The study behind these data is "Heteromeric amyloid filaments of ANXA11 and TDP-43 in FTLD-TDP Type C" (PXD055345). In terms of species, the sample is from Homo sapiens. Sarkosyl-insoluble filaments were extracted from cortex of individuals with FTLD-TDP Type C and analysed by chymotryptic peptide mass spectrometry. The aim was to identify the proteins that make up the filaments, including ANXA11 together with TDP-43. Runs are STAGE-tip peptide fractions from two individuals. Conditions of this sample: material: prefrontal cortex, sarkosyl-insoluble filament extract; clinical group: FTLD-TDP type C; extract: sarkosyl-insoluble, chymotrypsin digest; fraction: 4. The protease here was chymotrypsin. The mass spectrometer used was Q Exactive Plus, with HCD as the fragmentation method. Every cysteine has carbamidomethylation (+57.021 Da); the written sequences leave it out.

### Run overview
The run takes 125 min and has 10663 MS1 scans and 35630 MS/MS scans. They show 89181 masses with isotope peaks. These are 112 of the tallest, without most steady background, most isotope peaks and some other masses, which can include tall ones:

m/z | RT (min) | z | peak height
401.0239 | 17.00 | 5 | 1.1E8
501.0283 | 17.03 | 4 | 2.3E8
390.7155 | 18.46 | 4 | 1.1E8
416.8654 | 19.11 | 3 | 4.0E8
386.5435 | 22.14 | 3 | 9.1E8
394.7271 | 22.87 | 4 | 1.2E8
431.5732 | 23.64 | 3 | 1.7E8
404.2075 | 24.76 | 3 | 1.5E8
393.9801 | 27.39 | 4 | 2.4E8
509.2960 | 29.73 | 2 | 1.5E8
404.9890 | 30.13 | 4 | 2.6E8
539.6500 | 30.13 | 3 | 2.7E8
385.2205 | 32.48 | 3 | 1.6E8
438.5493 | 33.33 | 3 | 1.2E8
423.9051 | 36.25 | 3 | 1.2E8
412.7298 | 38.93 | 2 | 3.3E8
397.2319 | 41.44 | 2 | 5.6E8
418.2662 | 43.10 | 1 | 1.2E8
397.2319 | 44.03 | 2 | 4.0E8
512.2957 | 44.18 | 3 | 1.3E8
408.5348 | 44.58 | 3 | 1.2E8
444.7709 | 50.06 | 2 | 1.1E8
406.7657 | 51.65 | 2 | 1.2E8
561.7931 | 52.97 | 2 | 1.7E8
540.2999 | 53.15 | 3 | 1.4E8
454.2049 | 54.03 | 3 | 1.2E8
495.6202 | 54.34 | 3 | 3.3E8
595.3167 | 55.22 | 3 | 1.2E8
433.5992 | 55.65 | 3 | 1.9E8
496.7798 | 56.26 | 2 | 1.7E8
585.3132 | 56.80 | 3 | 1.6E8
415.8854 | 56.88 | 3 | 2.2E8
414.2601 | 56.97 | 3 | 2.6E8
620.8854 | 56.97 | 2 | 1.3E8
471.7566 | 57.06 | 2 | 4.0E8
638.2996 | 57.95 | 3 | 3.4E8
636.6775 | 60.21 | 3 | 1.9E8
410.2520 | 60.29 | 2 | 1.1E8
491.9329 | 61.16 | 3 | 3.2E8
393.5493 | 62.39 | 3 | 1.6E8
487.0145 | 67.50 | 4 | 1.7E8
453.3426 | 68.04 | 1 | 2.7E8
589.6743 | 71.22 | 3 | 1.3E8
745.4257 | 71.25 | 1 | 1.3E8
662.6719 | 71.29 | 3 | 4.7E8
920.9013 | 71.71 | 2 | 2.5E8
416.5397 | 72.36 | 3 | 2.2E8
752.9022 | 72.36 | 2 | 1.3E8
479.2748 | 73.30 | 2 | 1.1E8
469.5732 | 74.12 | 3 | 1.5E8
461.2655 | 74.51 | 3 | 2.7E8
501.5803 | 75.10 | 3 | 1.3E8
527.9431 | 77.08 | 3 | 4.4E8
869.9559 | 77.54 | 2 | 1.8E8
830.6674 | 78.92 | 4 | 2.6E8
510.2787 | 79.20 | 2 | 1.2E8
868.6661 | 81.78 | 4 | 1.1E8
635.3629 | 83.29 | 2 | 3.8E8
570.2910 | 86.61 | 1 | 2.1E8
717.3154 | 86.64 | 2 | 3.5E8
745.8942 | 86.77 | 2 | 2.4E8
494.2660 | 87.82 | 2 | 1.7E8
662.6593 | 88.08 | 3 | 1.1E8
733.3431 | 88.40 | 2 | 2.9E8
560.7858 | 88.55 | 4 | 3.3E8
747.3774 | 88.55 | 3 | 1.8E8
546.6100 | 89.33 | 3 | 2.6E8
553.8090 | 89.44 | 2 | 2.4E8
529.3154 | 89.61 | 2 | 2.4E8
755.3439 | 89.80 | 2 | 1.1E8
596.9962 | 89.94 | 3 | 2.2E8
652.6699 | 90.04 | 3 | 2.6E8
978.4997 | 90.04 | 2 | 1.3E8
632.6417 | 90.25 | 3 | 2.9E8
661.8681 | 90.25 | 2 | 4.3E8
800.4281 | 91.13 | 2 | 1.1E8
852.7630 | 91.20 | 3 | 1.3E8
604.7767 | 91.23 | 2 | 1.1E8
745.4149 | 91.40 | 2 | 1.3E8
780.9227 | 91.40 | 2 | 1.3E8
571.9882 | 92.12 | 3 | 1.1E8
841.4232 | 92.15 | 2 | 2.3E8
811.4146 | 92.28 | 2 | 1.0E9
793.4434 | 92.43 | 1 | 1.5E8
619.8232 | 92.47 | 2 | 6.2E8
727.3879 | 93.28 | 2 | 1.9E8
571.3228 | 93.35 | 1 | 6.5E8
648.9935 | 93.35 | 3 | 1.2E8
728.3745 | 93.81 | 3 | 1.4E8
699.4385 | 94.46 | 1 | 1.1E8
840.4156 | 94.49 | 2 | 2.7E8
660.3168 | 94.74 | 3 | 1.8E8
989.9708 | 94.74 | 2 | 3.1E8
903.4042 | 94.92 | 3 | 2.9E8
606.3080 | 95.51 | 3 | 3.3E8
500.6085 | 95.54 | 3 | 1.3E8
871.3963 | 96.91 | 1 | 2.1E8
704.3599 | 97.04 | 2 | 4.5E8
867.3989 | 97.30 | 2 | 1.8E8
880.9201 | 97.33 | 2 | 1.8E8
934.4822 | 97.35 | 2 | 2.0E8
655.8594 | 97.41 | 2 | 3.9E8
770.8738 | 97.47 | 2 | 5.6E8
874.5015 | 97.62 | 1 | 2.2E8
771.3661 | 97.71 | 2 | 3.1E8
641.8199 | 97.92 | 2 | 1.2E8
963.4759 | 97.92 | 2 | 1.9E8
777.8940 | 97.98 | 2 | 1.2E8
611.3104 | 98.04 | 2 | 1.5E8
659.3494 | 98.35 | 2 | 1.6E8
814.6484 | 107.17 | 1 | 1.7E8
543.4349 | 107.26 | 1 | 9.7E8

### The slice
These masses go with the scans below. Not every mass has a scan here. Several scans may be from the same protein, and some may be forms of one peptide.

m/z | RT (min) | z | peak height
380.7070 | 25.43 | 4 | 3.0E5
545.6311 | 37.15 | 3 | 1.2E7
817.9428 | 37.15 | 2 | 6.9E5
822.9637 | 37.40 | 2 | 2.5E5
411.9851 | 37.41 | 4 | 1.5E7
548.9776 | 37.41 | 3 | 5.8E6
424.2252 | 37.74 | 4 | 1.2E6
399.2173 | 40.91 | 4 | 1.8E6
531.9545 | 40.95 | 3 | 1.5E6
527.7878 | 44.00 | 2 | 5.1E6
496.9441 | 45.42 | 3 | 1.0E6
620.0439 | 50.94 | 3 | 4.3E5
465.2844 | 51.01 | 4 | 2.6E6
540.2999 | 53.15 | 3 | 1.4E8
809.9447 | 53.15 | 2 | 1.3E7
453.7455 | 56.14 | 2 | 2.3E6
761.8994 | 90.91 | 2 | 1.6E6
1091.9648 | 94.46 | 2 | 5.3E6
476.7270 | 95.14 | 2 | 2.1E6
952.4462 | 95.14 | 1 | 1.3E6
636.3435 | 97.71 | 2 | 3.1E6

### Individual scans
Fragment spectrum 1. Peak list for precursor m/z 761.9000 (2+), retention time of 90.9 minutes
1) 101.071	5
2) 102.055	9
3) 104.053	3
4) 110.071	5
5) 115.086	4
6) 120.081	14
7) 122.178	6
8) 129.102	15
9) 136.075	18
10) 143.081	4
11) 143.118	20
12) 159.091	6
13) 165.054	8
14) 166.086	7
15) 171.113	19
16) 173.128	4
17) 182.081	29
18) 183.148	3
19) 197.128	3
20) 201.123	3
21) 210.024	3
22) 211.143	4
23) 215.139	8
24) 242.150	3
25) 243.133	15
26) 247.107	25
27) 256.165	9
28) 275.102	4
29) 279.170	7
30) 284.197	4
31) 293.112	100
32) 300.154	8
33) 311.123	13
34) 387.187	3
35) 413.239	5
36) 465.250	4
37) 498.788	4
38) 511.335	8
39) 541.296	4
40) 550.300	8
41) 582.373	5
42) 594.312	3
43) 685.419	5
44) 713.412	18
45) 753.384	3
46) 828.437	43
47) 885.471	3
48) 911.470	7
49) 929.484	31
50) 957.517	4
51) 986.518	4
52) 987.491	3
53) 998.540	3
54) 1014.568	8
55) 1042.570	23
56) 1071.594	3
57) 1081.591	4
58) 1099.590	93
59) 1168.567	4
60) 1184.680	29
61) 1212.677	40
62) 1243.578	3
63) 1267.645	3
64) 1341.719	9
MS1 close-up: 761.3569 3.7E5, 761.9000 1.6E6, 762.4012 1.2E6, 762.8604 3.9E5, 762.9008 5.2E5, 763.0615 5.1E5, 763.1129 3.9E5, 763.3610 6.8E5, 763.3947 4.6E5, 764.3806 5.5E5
Peptide call: AAIVRAMDTLGIEY
Estimated confidence: 0.99
Matched peaks:
| m/z | ion |
|---|---|
| 102.055 | immonium E |
| 104.053 | immonium M |
| 115.086 | a2 |
| 136.075 | immonium Y |
| 143.081 | b2 |
| 143.118 | LG-CO internal |
| 171.113 | LG internal |
| 182.081 | y1 |
| 197.128 | TL-H2O internal |
| 215.139 | TL internal |
| 243.133 | IE internal |
| 256.165 | b3 |
| 284.197 | AIV internal |
| 293.112 | y2-H2O |
| 300.154 | GIE internal |
| 311.123 | y2 |
| 387.187 | DTLG internal |
| 413.239 | LGIE internal |
| 465.250 | b9++ |
| 511.335 | b5 |
| 541.296 | b11-H2O++ |
| 550.300 | b11++ |
| 582.373 | b6 |
| 594.312 | y5 |
| 685.419 | a7 |
| 713.412 | b7 |
| 753.384 | parent-NH3++ |
| 828.437 | b8 |
| 911.470 | b9-H2O |
| 929.484 | b9 |
| 1042.570 | b10 |
| 1071.594 | a11 |
| 1081.591 | b11-H2O |
| 1099.590 | b11 |
| 1168.567 | y10 |
| 1184.680 | a12 |
| 1212.677 | b12 |
| 1267.645 | y11 |
| 1341.719 | b13 |

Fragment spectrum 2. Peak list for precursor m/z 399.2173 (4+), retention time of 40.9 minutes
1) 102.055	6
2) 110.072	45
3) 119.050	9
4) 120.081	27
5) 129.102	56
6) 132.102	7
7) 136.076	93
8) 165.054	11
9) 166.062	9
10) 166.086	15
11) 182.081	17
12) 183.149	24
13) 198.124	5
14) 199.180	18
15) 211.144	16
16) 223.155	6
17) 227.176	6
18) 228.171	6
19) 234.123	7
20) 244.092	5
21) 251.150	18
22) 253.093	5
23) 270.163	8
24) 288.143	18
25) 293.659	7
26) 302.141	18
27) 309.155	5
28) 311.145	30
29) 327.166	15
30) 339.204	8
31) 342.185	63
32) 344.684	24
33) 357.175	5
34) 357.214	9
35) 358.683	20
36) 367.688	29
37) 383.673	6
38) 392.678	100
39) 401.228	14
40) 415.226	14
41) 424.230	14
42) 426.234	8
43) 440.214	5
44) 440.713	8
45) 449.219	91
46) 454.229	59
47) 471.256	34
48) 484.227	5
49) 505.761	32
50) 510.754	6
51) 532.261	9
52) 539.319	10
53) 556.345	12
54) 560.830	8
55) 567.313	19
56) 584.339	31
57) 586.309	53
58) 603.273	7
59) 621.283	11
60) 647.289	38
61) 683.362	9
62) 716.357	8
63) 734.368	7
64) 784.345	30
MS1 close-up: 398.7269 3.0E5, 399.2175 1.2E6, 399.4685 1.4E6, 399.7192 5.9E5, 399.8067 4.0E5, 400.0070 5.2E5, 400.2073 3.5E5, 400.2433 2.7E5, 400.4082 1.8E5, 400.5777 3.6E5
Peptide call: KVENILLHDRGHY
Estimated confidence: 0.99
Matched peaks:
| m/z | ion |
|---|---|
| 102.055 | immonium E |
| 110.072 | immonium H |
| 136.076 | immonium Y |
| 182.081 | y1 |
| 199.180 | IL-CO internal |
| 211.144 | b2-NH3 |
| 223.155 | LH-CO internal |
| 227.176 | IL internal |
| 228.171 | b2 |
| 244.092 | EN internal |
| 251.150 | LH internal |
| 253.093 | HD internal |
| 339.204 | b3-H2O |
| 357.175 | ENI internal |
| 357.214 | b3 |
| 383.673 | y6-H2O++ |
| 392.678 | y6++ |
| 440.214 | y7-H2O++ |
| 449.219 | y7++ |
| 454.229 | b4-NH3 |
| 471.256 | b4 |
| 505.761 | y8++ |
| 532.261 | y4 |
| 556.345 | a5 |
| 567.313 | b5-NH3 |
| 584.339 | b5 |
| 647.289 | y5 |
| 784.345 | y6 |

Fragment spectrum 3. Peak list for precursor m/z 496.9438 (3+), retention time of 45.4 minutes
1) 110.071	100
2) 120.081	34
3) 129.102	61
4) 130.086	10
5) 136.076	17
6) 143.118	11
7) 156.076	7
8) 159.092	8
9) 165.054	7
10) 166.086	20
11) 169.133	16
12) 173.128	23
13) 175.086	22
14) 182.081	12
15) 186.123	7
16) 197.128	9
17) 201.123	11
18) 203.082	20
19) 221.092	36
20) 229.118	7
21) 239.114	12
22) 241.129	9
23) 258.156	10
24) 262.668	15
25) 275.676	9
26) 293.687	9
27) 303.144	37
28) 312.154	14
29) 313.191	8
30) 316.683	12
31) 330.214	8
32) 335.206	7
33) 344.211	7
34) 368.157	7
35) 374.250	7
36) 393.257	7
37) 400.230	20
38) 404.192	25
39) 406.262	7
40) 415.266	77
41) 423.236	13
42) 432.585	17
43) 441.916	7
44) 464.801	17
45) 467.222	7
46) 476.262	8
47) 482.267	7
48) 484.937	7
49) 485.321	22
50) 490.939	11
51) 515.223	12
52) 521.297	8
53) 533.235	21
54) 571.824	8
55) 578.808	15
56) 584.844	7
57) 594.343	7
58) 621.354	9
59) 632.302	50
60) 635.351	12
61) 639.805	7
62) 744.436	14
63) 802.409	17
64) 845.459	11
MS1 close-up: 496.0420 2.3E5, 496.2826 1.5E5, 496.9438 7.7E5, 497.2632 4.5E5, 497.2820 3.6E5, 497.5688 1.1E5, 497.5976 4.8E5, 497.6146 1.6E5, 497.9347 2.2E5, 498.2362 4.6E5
Peptide call: TRVKTTGIVETHF
Estimated confidence: 0.99
Matched peaks:
| m/z | ion |
|---|---|
| 110.071 | immonium H |
| 120.081 | immonium F |
| 166.086 | y1 |
| 241.129 | b2-NH3 |
| 258.156 | b2 |
| 293.687 | b5++ |
| 303.144 | y2 |
| 335.206 | b6-H2O++ |
| 344.211 | b6++ |
| 368.157 | ETH internal |
| 404.192 | y3 |
| 467.222 | VETH internal |
| 485.321 | b4 |
| 490.939 | parent-H2O+++ |
| 515.223 | y4-H2O |
| 533.235 | y4 |
| 584.844 | b11-H2O++ |
| 632.302 | y5 |
| 744.436 | b7 |
| 802.409 | y7 |

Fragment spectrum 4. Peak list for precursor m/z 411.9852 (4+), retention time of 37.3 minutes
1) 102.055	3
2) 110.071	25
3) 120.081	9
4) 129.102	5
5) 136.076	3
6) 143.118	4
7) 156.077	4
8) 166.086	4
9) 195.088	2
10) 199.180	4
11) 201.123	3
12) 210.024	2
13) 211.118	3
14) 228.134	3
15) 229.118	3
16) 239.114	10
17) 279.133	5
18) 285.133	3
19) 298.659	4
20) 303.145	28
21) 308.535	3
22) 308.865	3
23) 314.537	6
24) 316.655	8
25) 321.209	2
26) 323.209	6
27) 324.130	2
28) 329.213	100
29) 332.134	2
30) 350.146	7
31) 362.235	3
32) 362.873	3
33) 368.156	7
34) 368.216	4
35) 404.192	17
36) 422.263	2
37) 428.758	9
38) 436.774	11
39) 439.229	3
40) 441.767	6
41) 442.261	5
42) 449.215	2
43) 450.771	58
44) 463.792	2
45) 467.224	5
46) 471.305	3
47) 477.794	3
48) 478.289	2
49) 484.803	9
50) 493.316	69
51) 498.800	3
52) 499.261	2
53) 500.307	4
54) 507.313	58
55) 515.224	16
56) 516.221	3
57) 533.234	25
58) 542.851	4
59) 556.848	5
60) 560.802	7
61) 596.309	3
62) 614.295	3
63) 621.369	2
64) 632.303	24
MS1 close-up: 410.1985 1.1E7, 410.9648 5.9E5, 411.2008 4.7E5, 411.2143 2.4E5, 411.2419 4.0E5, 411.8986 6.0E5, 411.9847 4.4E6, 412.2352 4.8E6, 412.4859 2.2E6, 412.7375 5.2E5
Against scan 3, this peptide measures about 156.10 Da heavier. Recurring here: scan 3's y1, y2, y3, y4 and y5. Shifted by that mass, divided by the ion's charge: scan 3's b6++ to 422.263 (b7++ here).
Peptide call: RTRVKTTGIVETHF
Estimated confidence: 0.99
Matched peaks:
| m/z | ion |
|---|---|
| 102.055 | immonium E |
| 110.071 | immonium H |
| 120.081 | immonium F |
| 166.086 | y1 |
| 201.123 | VE-CO internal |
| 211.118 | TH-CO internal |
| 229.118 | VE internal |
| 239.114 | TH internal |
| 285.133 | y2-H2O |
| 303.145 | y2 |
| 316.655 | y5++ |
| 350.146 | ETH-H2O internal |
| 368.156 | ETH internal |
| 404.192 | y3 |
| 422.263 | b7++ |
| 441.767 | b8-H2O++ |
| 442.261 | b8-NH3++ |
| 450.771 | b8++ |
| 467.224 | VETH internal |
| 498.800 | b9-NH3++ |
| 507.313 | b9++ |
| 515.224 | y4-H2O |
| 533.234 | y4 |
| 556.848 | b10++ |
| 614.295 | y5-H2O |
| 621.369 | b11++ |
| 632.303 | y5 |

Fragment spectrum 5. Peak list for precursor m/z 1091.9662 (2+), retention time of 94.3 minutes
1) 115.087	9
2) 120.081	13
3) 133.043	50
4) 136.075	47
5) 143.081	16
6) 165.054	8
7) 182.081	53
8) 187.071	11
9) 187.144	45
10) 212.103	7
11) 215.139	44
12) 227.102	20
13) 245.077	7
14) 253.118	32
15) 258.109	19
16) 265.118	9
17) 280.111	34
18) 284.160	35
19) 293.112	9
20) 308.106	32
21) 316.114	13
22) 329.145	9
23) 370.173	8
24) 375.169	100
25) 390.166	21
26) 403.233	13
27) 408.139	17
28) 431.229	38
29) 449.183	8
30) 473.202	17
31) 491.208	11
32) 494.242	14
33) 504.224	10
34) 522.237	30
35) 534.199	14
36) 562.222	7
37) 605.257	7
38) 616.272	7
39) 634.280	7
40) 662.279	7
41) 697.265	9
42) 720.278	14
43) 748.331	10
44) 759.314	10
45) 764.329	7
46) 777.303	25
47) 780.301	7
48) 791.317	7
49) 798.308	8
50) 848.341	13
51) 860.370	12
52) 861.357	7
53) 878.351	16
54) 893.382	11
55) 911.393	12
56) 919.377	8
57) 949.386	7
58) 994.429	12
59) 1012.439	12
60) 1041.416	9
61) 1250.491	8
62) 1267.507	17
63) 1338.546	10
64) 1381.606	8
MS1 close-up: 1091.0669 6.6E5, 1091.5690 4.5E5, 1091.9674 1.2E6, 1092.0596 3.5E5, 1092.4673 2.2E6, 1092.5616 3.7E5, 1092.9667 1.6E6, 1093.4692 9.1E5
Peptide call: TICFPEYTGPNTYEDAAAY
Estimated confidence: 0.99
Matched peaks:
| m/z | ion |
|---|---|
| 120.081 | immonium F |
| 133.043 | immonium C(cam) |
| 136.075 | immonium Y |
| 182.081 | y1 |
| 187.144 | a2 |
| 215.139 | b2 |
| 253.118 | y2 |
| 258.109 | DAA internal |
| 316.114 | EDA internal |
| 329.145 | DAAA internal |
| 370.173 | TGPN internal |
| 375.169 | b3 |
| 390.166 | PEY internal |
| 408.139 | YED internal |
| 494.242 | a4 |
| 504.224 | b4-H2O |
| 522.237 | b4 |
| 534.199 | CFPE internal |
| 605.257 | PNTYE internal |
| 720.278 | PNTYED internal |
| 748.331 | b6 |
| 893.382 | b7-H2O |
| 911.393 | b7 |
| 994.429 | b8-H2O |
| 1012.439 | b8 |
| 1381.606 | b12 |

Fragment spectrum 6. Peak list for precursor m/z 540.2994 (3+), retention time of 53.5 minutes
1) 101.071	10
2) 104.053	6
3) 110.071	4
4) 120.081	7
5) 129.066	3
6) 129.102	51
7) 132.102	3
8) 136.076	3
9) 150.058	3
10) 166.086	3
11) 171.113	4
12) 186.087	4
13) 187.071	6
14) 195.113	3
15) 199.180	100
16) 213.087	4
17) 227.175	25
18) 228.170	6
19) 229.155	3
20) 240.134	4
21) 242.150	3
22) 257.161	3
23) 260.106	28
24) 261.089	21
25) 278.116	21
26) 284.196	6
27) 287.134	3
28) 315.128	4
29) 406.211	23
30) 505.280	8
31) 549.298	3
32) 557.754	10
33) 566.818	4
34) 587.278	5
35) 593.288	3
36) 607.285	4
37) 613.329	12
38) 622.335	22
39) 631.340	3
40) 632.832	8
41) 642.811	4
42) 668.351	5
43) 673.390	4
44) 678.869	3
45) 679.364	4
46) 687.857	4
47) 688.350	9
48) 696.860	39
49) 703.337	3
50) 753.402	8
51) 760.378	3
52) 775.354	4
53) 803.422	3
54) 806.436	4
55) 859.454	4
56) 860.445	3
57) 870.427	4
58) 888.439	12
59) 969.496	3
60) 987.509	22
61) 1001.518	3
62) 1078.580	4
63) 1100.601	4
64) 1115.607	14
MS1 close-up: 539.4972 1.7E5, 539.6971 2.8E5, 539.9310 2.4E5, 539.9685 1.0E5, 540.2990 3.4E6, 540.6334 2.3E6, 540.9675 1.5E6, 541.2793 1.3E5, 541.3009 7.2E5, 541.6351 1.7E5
Peptide call: LLGAGESGKSTIVKQM
Estimated confidence: 0.99
Matched peaks:
| m/z | ion |
|---|---|
| 101.071 | immonium Q |
| 104.053 | immonium M |
| 129.066 | GA internal |
| 150.058 | y1 |
| 171.113 | LG internal |
| 186.087 | GAG internal |
| 187.071 | GE internal |
| 199.180 | a2 |
| 227.175 | b2 |
| 228.170 | VK internal |
| 242.150 | LGA internal |
| 257.161 | KQ internal |
| 260.106 | y2-H2O |
| 261.089 | y2-NH3 |
| 278.116 | y2 |
| 284.196 | b3 |
| 315.128 | GAGE internal |
| 406.211 | y3 |
| 505.280 | y4 |
| 549.298 | b12-NH3++ |
| 632.832 | y12++ |
| 668.351 | y13++ |
| 687.857 | y14-H2O++ |
| 688.350 | y14-NH3++ |
| 696.860 | y14++ |
| 753.402 | y15++ |
| 806.436 | y7 |
| 1001.518 | b11 |

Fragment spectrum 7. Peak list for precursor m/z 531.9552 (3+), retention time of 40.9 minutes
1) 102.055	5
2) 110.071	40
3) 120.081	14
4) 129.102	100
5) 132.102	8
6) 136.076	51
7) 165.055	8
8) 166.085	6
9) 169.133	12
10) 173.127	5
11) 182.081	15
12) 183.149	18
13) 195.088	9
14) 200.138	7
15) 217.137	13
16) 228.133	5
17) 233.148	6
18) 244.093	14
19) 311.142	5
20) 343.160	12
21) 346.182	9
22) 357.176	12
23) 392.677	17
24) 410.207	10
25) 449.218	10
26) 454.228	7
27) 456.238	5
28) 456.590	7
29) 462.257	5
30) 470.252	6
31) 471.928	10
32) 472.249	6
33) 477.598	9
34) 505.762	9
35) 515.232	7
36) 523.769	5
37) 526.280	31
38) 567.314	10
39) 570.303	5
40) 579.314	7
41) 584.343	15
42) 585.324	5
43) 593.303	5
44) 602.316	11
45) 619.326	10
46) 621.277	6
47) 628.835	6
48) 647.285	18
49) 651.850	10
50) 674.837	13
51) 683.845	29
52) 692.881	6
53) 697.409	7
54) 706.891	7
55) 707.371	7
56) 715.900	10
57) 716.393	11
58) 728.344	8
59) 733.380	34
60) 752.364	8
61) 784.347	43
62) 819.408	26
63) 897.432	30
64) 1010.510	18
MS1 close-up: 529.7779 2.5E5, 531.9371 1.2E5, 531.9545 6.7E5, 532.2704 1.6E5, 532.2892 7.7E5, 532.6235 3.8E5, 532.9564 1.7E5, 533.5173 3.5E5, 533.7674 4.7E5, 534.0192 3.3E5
Same neutral mass as scan 2, at another charge and at about the same time. Recurring here: that scan's b5, y1, y5, y6, y6++, y7++ and y8++.
Peptide call: KVENILLHDRGHY
Estimated confidence: 0.99
Matched peaks:
| m/z | ion |
|---|---|
| 102.055 | immonium E |
| 110.071 | immonium H |
| 136.076 | immonium Y |
| 182.081 | y1 |
| 195.088 | GH internal |
| 200.138 | NI-CO internal |
| 228.133 | NI internal |
| 244.093 | EN internal |
| 343.160 | VEN internal |
| 357.176 | ENI internal |
| 392.677 | y6++ |
| 449.218 | y7++ |
| 454.228 | b4-NH3 |
| 505.762 | y8++ |
| 515.232 | y4-NH3 |
| 526.280 | parent-NH3+++ |
| 567.314 | b5-NH3 |
| 584.343 | b5 |
| 619.326 | y10++ |
| 647.285 | y5 |
| 674.837 | y11-H2O++ |
| 683.845 | y11++ |
| 706.891 | b12++ |
| 733.380 | y12++ |
| 784.347 | y6 |
| 897.432 | y7 |
| 1010.510 | y8 |

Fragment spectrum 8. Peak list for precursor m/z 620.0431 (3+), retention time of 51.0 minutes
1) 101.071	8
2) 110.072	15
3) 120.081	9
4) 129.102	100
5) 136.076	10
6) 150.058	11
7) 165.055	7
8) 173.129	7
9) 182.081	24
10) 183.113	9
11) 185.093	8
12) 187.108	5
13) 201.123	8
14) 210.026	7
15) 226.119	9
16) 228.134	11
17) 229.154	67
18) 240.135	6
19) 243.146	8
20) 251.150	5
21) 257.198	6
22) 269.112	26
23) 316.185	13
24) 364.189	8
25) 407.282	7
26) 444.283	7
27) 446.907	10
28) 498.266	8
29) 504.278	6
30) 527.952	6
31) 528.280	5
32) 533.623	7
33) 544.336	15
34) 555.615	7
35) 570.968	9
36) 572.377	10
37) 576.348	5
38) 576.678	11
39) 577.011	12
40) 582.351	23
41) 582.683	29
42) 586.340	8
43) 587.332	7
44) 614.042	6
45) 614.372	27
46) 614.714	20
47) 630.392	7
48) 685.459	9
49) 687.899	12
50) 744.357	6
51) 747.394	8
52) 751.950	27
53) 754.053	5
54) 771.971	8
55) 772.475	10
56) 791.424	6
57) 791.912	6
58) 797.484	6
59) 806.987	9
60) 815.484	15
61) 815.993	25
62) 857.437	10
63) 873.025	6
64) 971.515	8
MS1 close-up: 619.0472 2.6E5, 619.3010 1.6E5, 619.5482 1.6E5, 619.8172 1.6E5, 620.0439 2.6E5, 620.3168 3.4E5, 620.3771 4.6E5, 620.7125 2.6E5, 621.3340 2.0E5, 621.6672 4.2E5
Peptide call: LNKKDLFGEKIKKSPL
Estimated confidence: 0.99
Matched peaks:
| m/z | ion |
|---|---|
| 120.081 | immonium F |
| 228.134 | b2 |
| 229.154 | y2 |
| 316.185 | y3 |
| 407.282 | y7++ |
| 444.283 | y4 |
| 504.278 | KDLF internal |
| 544.336 | y14+++ |
| 572.377 | y5 |
| 582.351 | y15+++ |
| 582.683 | y15+++ isotope |
| 587.332 | b10++ |
| 614.042 | parent-H2O+++ |
| 614.372 | parent-NH3+++ |
| 630.392 | y11++ |
| 685.459 | y6 |
| 687.899 | y12++ |
| 751.950 | y13++ |
| 771.971 | b13++ |
| 772.475 | b13++ isotope |
| 806.987 | b14-NH3++ |
| 815.484 | b14++ |
| 815.993 | y14++ |
| 873.025 | y15++ |

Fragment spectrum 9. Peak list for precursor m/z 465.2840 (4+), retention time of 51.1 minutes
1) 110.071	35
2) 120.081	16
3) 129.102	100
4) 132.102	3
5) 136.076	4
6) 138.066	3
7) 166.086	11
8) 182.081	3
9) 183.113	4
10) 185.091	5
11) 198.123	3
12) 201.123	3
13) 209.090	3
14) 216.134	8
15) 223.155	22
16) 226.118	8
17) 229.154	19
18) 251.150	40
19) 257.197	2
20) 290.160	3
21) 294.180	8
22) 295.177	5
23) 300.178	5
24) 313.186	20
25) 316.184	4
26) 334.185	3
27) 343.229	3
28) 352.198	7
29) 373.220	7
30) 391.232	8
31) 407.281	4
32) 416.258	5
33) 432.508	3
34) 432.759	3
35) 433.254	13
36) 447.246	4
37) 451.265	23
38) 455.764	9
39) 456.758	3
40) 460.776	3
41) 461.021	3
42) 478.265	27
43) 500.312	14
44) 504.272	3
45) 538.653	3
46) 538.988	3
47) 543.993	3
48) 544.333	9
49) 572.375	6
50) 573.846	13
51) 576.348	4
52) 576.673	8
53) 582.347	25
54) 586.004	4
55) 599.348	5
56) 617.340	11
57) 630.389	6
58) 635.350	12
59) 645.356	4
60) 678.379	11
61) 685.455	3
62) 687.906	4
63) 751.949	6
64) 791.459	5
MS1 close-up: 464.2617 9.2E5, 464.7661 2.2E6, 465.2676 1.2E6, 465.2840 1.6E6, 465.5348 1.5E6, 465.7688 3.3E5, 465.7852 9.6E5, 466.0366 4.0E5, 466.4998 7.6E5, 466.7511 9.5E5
The same neutral mass as scan 8, at another charge and at about the same time. Recurring here: that scan's y5, y6, y7++, y11++, y12++, y13++, y14+++ and y15+++.
Peptide call: LNKKDLFGEKIKKSPL
Estimated confidence: 0.99
Matched peaks:
| m/z | ion |
|---|---|
| 120.081 | immonium F |
| 132.102 | y1 |
| 229.154 | y2 |
| 295.177 | KSP-H2O internal |
| 300.178 | b5++ |
| 313.186 | KSP internal |
| 316.184 | y3 |
| 343.229 | y6++ |
| 407.281 | y7++ |
| 460.776 | parent-H2O++++ |
| 461.021 | parent-NH3++++ |
| 500.312 | y9++ |
| 543.993 | b14+++ |
| 544.333 | y14+++ |
| 572.375 | y5 |
| 573.846 | y10++ |
| 576.348 | b15+++ |
| 582.347 | y15+++ |
| 599.348 | b5 |
| 630.389 | y11++ |
| 685.455 | y6 |
| 687.906 | y12++ |
| 751.949 | y13++ |
Another precursor seems to contribute: HLTVPSKF (2+), giving y1 166.086, b2 251.150, y2 294.180, b3 352.198, b4 451.265, y4 478.265, b6 635.350, y6 678.379, y7 791.459

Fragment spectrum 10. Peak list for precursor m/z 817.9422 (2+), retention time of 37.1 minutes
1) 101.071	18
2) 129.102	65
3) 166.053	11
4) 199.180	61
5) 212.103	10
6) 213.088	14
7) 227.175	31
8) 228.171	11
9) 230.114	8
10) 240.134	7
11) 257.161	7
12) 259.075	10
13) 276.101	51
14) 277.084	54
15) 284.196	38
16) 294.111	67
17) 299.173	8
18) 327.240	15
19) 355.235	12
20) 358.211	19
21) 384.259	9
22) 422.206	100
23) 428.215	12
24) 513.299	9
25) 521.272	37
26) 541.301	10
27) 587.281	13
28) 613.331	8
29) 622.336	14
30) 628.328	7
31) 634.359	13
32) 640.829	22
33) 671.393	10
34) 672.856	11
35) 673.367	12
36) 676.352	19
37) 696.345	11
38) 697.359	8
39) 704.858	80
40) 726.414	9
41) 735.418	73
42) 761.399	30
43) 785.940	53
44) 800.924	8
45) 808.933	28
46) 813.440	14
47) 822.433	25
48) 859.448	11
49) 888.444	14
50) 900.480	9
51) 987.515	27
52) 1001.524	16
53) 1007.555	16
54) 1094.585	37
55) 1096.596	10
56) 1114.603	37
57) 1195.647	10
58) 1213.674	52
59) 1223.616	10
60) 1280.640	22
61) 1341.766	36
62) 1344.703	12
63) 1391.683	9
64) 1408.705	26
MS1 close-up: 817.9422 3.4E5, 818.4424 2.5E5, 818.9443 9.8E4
Relative to scan 6, the neutral mass is about 15.99 Da heavier. Recurring here: scan 6's b2, b3 and b11. Shifted by that mass: that scan's y1 to 166.053, y2 to 294.111, y3 to 422.206, y4 to 521.272, y7 to 822.433.
Peptide call: LLGAGESGKSTIVKQM[+15.9949]
Estimated confidence: 0.99
Matched peaks:
| m/z | ion |
|---|---|
| 101.071 | immonium Q |
| 166.053 | y1 |
| 199.180 | a2 |
| 227.175 | b2 |
| 228.171 | VK internal |
| 230.114 | y2-CH4SO |
| 257.161 | KQ internal |
| 276.101 | y2-H2O |
| 277.084 | y2-NH3 |
| 284.196 | b3 |
| 294.111 | y2 |
| 299.173 | LGAG internal |
| 327.240 | a4 |
| 355.235 | b4 |
| 358.211 | y3-CH4SO |
| 422.206 | y3 |
| 513.299 | a6 |
| 521.272 | y4 |
| 541.301 | b6 |
| 628.328 | b7 |
| 634.359 | y5 |
| 640.829 | y12++ |
| 671.393 | b14++ |
| 672.856 | y14-CH4SO++ |
| 676.352 | y13++ |
| 696.345 | y14-NH3++ |
| 704.858 | y14++ |
| 726.414 | b15-H2O++ |
| 735.418 | y6 |
| 761.399 | y15++ |
| 785.940 | parent-CH4SO++ |
| 808.933 | parent-H2O++ |
| 813.440 | b9 |
| 822.433 | y7 |
| 900.480 | b10 |
| 1001.524 | b11 |
| 1007.555 | y9 |
| 1094.585 | y10 |
| 1096.596 | b12-H2O |
| 1114.603 | b12 |
| 1195.647 | b13-H2O |
| 1213.674 | b13 |
| 1223.616 | y11 |
| 1280.640 | y12 |
| 1341.766 | b14 |
| 1344.703 | y14-CH4SO |
| 1391.683 | y14-NH3 |
| 1408.705 | y14 |

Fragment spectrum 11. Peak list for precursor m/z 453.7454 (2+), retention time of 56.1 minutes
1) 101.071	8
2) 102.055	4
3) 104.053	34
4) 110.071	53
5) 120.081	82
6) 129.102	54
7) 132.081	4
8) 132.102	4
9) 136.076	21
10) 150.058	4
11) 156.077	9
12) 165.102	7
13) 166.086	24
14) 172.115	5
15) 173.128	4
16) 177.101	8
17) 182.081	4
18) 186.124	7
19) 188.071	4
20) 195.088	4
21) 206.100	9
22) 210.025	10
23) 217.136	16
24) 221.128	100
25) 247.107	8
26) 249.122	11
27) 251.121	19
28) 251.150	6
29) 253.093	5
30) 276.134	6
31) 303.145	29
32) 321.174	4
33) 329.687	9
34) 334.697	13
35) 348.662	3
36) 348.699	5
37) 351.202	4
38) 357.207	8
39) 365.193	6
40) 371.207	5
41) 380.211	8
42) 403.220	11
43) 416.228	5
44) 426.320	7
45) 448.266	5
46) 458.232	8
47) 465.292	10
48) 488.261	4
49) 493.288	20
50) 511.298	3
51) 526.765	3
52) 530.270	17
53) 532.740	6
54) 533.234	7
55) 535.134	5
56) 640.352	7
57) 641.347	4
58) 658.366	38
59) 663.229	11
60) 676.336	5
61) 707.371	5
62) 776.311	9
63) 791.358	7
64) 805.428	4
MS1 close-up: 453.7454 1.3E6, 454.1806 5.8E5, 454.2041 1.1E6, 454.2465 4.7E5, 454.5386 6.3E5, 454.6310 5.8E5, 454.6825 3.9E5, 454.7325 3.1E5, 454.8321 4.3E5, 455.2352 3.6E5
Peptide call: TFKNLHF
Estimated confidence: 0.99
Matched peaks:
| m/z | ion |
|---|---|
| 110.071 | immonium H |
| 120.081 | immonium F |
| 166.086 | y1 |
| 221.128 | a2 |
| 249.122 | b2 |
| 251.150 | LH internal |
| 303.145 | y2 |
| 321.174 | y5-NH3++ |
| 329.687 | y5++ |
| 365.193 | NLH internal |
| 371.207 | b6++ |
| 403.220 | y6++ |
| 416.228 | y3 |
| 493.288 | KNLH internal |
| 530.270 | y4 |
| 641.347 | y5-NH3 |
| 658.366 | y5 |
| 805.428 | y6 |

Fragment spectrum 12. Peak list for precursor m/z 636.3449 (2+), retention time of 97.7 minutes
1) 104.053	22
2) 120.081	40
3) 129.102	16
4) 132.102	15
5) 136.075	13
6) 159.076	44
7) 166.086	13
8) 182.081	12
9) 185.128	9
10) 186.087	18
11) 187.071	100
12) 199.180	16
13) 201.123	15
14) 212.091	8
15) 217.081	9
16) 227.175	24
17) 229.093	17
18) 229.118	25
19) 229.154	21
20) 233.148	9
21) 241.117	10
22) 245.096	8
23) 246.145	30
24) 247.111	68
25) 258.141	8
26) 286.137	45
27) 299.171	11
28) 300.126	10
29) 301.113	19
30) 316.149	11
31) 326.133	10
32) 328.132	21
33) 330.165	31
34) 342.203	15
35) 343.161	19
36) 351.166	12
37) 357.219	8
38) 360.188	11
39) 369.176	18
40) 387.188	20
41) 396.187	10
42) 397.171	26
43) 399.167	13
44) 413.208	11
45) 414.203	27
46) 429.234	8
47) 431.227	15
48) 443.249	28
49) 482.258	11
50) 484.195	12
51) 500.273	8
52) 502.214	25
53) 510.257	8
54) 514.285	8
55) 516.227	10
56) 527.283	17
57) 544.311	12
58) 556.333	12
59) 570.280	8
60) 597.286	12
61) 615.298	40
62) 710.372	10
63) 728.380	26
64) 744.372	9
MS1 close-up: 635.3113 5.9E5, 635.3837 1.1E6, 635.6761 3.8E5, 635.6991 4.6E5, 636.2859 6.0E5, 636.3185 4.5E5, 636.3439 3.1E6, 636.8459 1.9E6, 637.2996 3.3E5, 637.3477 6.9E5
Peptide call: DAVTDIIIANNL
Estimated confidence: 0.99
Matched peaks:
| m/z | ion |
|---|---|
| 132.102 | y1 |
| 159.076 | a2 |
| 185.128 | IA internal |
| 186.087 | AN internal |
| 187.071 | b2 |
| 199.180 | II-CO internal |
| 201.123 | VT internal |
| 217.081 | TD internal |
| 227.175 | II internal |
| 229.093 | NN internal |
| 229.118 | y2-NH3 |
| 246.145 | y2 |
| 258.141 | a3 |
| 286.137 | b3 |
| 299.171 | IAN internal |
| 316.149 | VTD internal |
| 330.165 | TDI internal |
| 342.203 | DII internal |
| 343.161 | y3-NH3 |
| 360.188 | y3 |
| 369.176 | b4-H2O |
| 387.188 | b4 |
| 429.234 | VTDI internal |
| 431.227 | y4 |
| 443.249 | TDII internal |
| 502.214 | b5 |
| 527.283 | y5-NH3 |
| 544.311 | y5 |
| 597.286 | b6-H2O |
| 615.298 | b6 |
| 710.372 | b7-H2O |
| 728.380 | b7 |

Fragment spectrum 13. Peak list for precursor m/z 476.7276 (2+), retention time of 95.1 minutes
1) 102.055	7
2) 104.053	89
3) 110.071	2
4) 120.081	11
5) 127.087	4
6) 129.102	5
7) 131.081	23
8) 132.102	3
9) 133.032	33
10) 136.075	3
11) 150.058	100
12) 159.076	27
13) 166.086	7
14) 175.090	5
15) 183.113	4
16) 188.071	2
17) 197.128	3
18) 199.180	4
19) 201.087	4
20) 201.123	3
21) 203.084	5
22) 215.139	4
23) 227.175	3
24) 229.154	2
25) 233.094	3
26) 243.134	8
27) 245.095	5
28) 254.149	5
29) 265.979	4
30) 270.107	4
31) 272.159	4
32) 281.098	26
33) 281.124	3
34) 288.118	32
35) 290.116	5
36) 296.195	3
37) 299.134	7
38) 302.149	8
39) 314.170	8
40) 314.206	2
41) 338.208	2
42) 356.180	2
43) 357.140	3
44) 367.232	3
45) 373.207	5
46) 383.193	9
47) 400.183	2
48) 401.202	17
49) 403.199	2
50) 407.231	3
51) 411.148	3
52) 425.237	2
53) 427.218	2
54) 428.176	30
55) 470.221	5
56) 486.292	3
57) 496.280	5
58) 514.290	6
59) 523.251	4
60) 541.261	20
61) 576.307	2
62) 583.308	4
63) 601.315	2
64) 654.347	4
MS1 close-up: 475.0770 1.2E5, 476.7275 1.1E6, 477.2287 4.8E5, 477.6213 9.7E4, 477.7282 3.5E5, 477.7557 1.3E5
Peptide call: SAELLSAMM
Estimated confidence: 0.99
Matched peaks:
| m/z | ion |
|---|---|
| 102.055 | immonium E |
| 104.053 | immonium M |
| 131.081 | a2 |
| 150.058 | y1 |
| 159.076 | b2 |
| 175.090 | AM-CO internal |
| 183.113 | LS-H2O internal |
| 199.180 | LL-CO internal |
| 201.087 | AE internal |
| 201.123 | LS internal |
| 203.084 | AM internal |
| 215.139 | EL-CO internal |
| 227.175 | LL internal |
| 243.134 | EL internal |
| 254.149 | LSA-H2O internal |
| 270.107 | b3-H2O |
| 272.159 | LSA internal |
| 281.098 | y2 |
| 288.118 | b3 |
| 290.116 | SAM internal |
| 296.195 | LLS-H2O internal |
| 314.170 | AEL internal |
| 314.206 | LLS internal |
| 373.207 | a4 |
| 383.193 | b4-H2O |
| 401.202 | b4 |
| 403.199 | LSAM internal |
| 486.292 | a5 |
| 496.280 | b5-H2O |
| 514.290 | b5 |
| 583.308 | b6-H2O |
| 601.315 | b6 |
| 654.347 | b7-H2O |

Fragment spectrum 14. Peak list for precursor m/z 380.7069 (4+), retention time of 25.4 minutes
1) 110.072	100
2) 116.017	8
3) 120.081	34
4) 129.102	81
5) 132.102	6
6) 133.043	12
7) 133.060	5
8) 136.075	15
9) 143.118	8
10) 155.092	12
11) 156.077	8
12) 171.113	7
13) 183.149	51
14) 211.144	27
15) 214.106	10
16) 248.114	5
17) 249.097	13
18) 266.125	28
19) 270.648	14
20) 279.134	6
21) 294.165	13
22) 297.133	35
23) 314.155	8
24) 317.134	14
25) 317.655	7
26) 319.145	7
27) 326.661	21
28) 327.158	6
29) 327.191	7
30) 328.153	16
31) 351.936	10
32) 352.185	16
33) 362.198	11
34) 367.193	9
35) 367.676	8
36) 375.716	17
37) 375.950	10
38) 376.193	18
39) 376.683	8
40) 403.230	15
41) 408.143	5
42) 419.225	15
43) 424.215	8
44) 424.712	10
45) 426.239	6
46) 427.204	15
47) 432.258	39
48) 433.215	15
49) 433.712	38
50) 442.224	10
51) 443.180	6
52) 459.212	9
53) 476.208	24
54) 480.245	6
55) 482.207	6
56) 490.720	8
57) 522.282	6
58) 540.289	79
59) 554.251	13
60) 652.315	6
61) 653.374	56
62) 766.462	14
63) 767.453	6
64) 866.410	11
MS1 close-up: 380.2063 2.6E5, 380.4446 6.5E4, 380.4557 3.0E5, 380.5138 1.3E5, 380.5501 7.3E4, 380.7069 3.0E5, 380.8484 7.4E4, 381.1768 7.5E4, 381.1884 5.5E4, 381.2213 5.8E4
Peptide call: HQCKTPIIHRDL picked at isotope +2
Estimated confidence: 0.99
Matched peaks:
| m/z | ion |
|---|---|
| 110.072 | immonium H |
| 132.102 | y1 |
| 133.043 | immonium C(cam) |
| 183.149 | PI-CO internal |
| 211.144 | PI internal |
| 248.114 | b2-H2O |
| 249.097 | b2-NH3 |
| 266.125 | b2 |
| 270.648 | y4++ |
| 294.165 | HR internal |
| 319.145 | b5-H2O++ |
| 327.191 | y5++ |
| 328.153 | b5++ |
| 367.676 | b6-H2O++ |
| 375.950 | parent-NH3++++ |
| 376.683 | b6++ |
| 403.230 | y3 |
| 408.143 | b3-H2O |
| 424.215 | b7-H2O++ |
| 424.712 | b7-NH3++ |
| 432.258 | y7++ |
| 522.282 | y4-H2O |
| 540.289 | y4 |
| 554.251 | b4 |
| 653.374 | y5 |
| 766.462 | y6 |

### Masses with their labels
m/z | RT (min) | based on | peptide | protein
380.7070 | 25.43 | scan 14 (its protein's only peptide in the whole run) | HQCKTPIIHRDL picked at isotope +2 | AAK1 (or a close relative) (rests on one peptide)
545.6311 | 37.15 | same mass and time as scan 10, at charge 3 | LLGAGESGKSTIVKQM[+15.9949] | GNAO1 (or a close relative)
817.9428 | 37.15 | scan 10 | LLGAGESGKSTIVKQM[+15.9949] | GNAO1 (or a close relative)
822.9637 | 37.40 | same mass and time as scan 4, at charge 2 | RTRVKTTGIVETHF | GNAO1 (or a close relative)
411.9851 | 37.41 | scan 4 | RTRVKTTGIVETHF | GNAO1 (or a close relative)
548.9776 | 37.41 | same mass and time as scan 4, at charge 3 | RTRVKTTGIVETHF | GNAO1 (or a close relative)
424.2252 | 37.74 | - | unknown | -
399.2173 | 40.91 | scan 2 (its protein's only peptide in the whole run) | KVENILLHDRGHY | AAK1 (rests on one peptide)
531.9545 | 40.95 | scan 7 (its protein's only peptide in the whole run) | KVENILLHDRGHY | AAK1 (rests on one peptide)
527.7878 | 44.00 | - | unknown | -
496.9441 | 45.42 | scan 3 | TRVKTTGIVETHF | GNAO1 (or a close relative)
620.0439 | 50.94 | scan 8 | LNKKDLFGEKIKKSPL | GNAO1
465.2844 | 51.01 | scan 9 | LNKKDLFGEKIKKSPL | GNAO1
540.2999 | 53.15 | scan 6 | LLGAGESGKSTIVKQM | GNAO1 (or a close relative)
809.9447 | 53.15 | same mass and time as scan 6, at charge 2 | LLGAGESGKSTIVKQM | GNAO1 (or a close relative)
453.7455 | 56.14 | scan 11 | TFKNLHF | GNAO1
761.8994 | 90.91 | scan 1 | AAIVRAMDTLGIEY | GNAO1
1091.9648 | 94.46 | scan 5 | TICFPEYTGPNTYEDAAAY | GNAO1
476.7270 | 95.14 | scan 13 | SAELLSAMM | GNAO1
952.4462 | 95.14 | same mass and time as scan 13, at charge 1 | SAELLSAMM | GNAO1
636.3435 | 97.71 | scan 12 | DAVTDIIIANNL | GNAO1

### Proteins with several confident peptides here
- Scans 1, 3, 4, 5, 6, 8, 9, 10, 11, 12 and 13: 9 peptides of Guanine nucleotide-binding protein G(o) subunit alpha (GNAO1, P09471). These scans cover residues 38-53, 82-95, 121-129, 177-197, 269-303 and 337-348 of its 354 residues. 3 of the peptides could also come from a close relative.
- Scans 2, 7 and 14: 2 peptides of AP2-associated protein kinase 1 (AAK1, Q2M2I8). These scans cover residues 166-190 of its 961 residues. 1 of the peptides could also come from a close relative.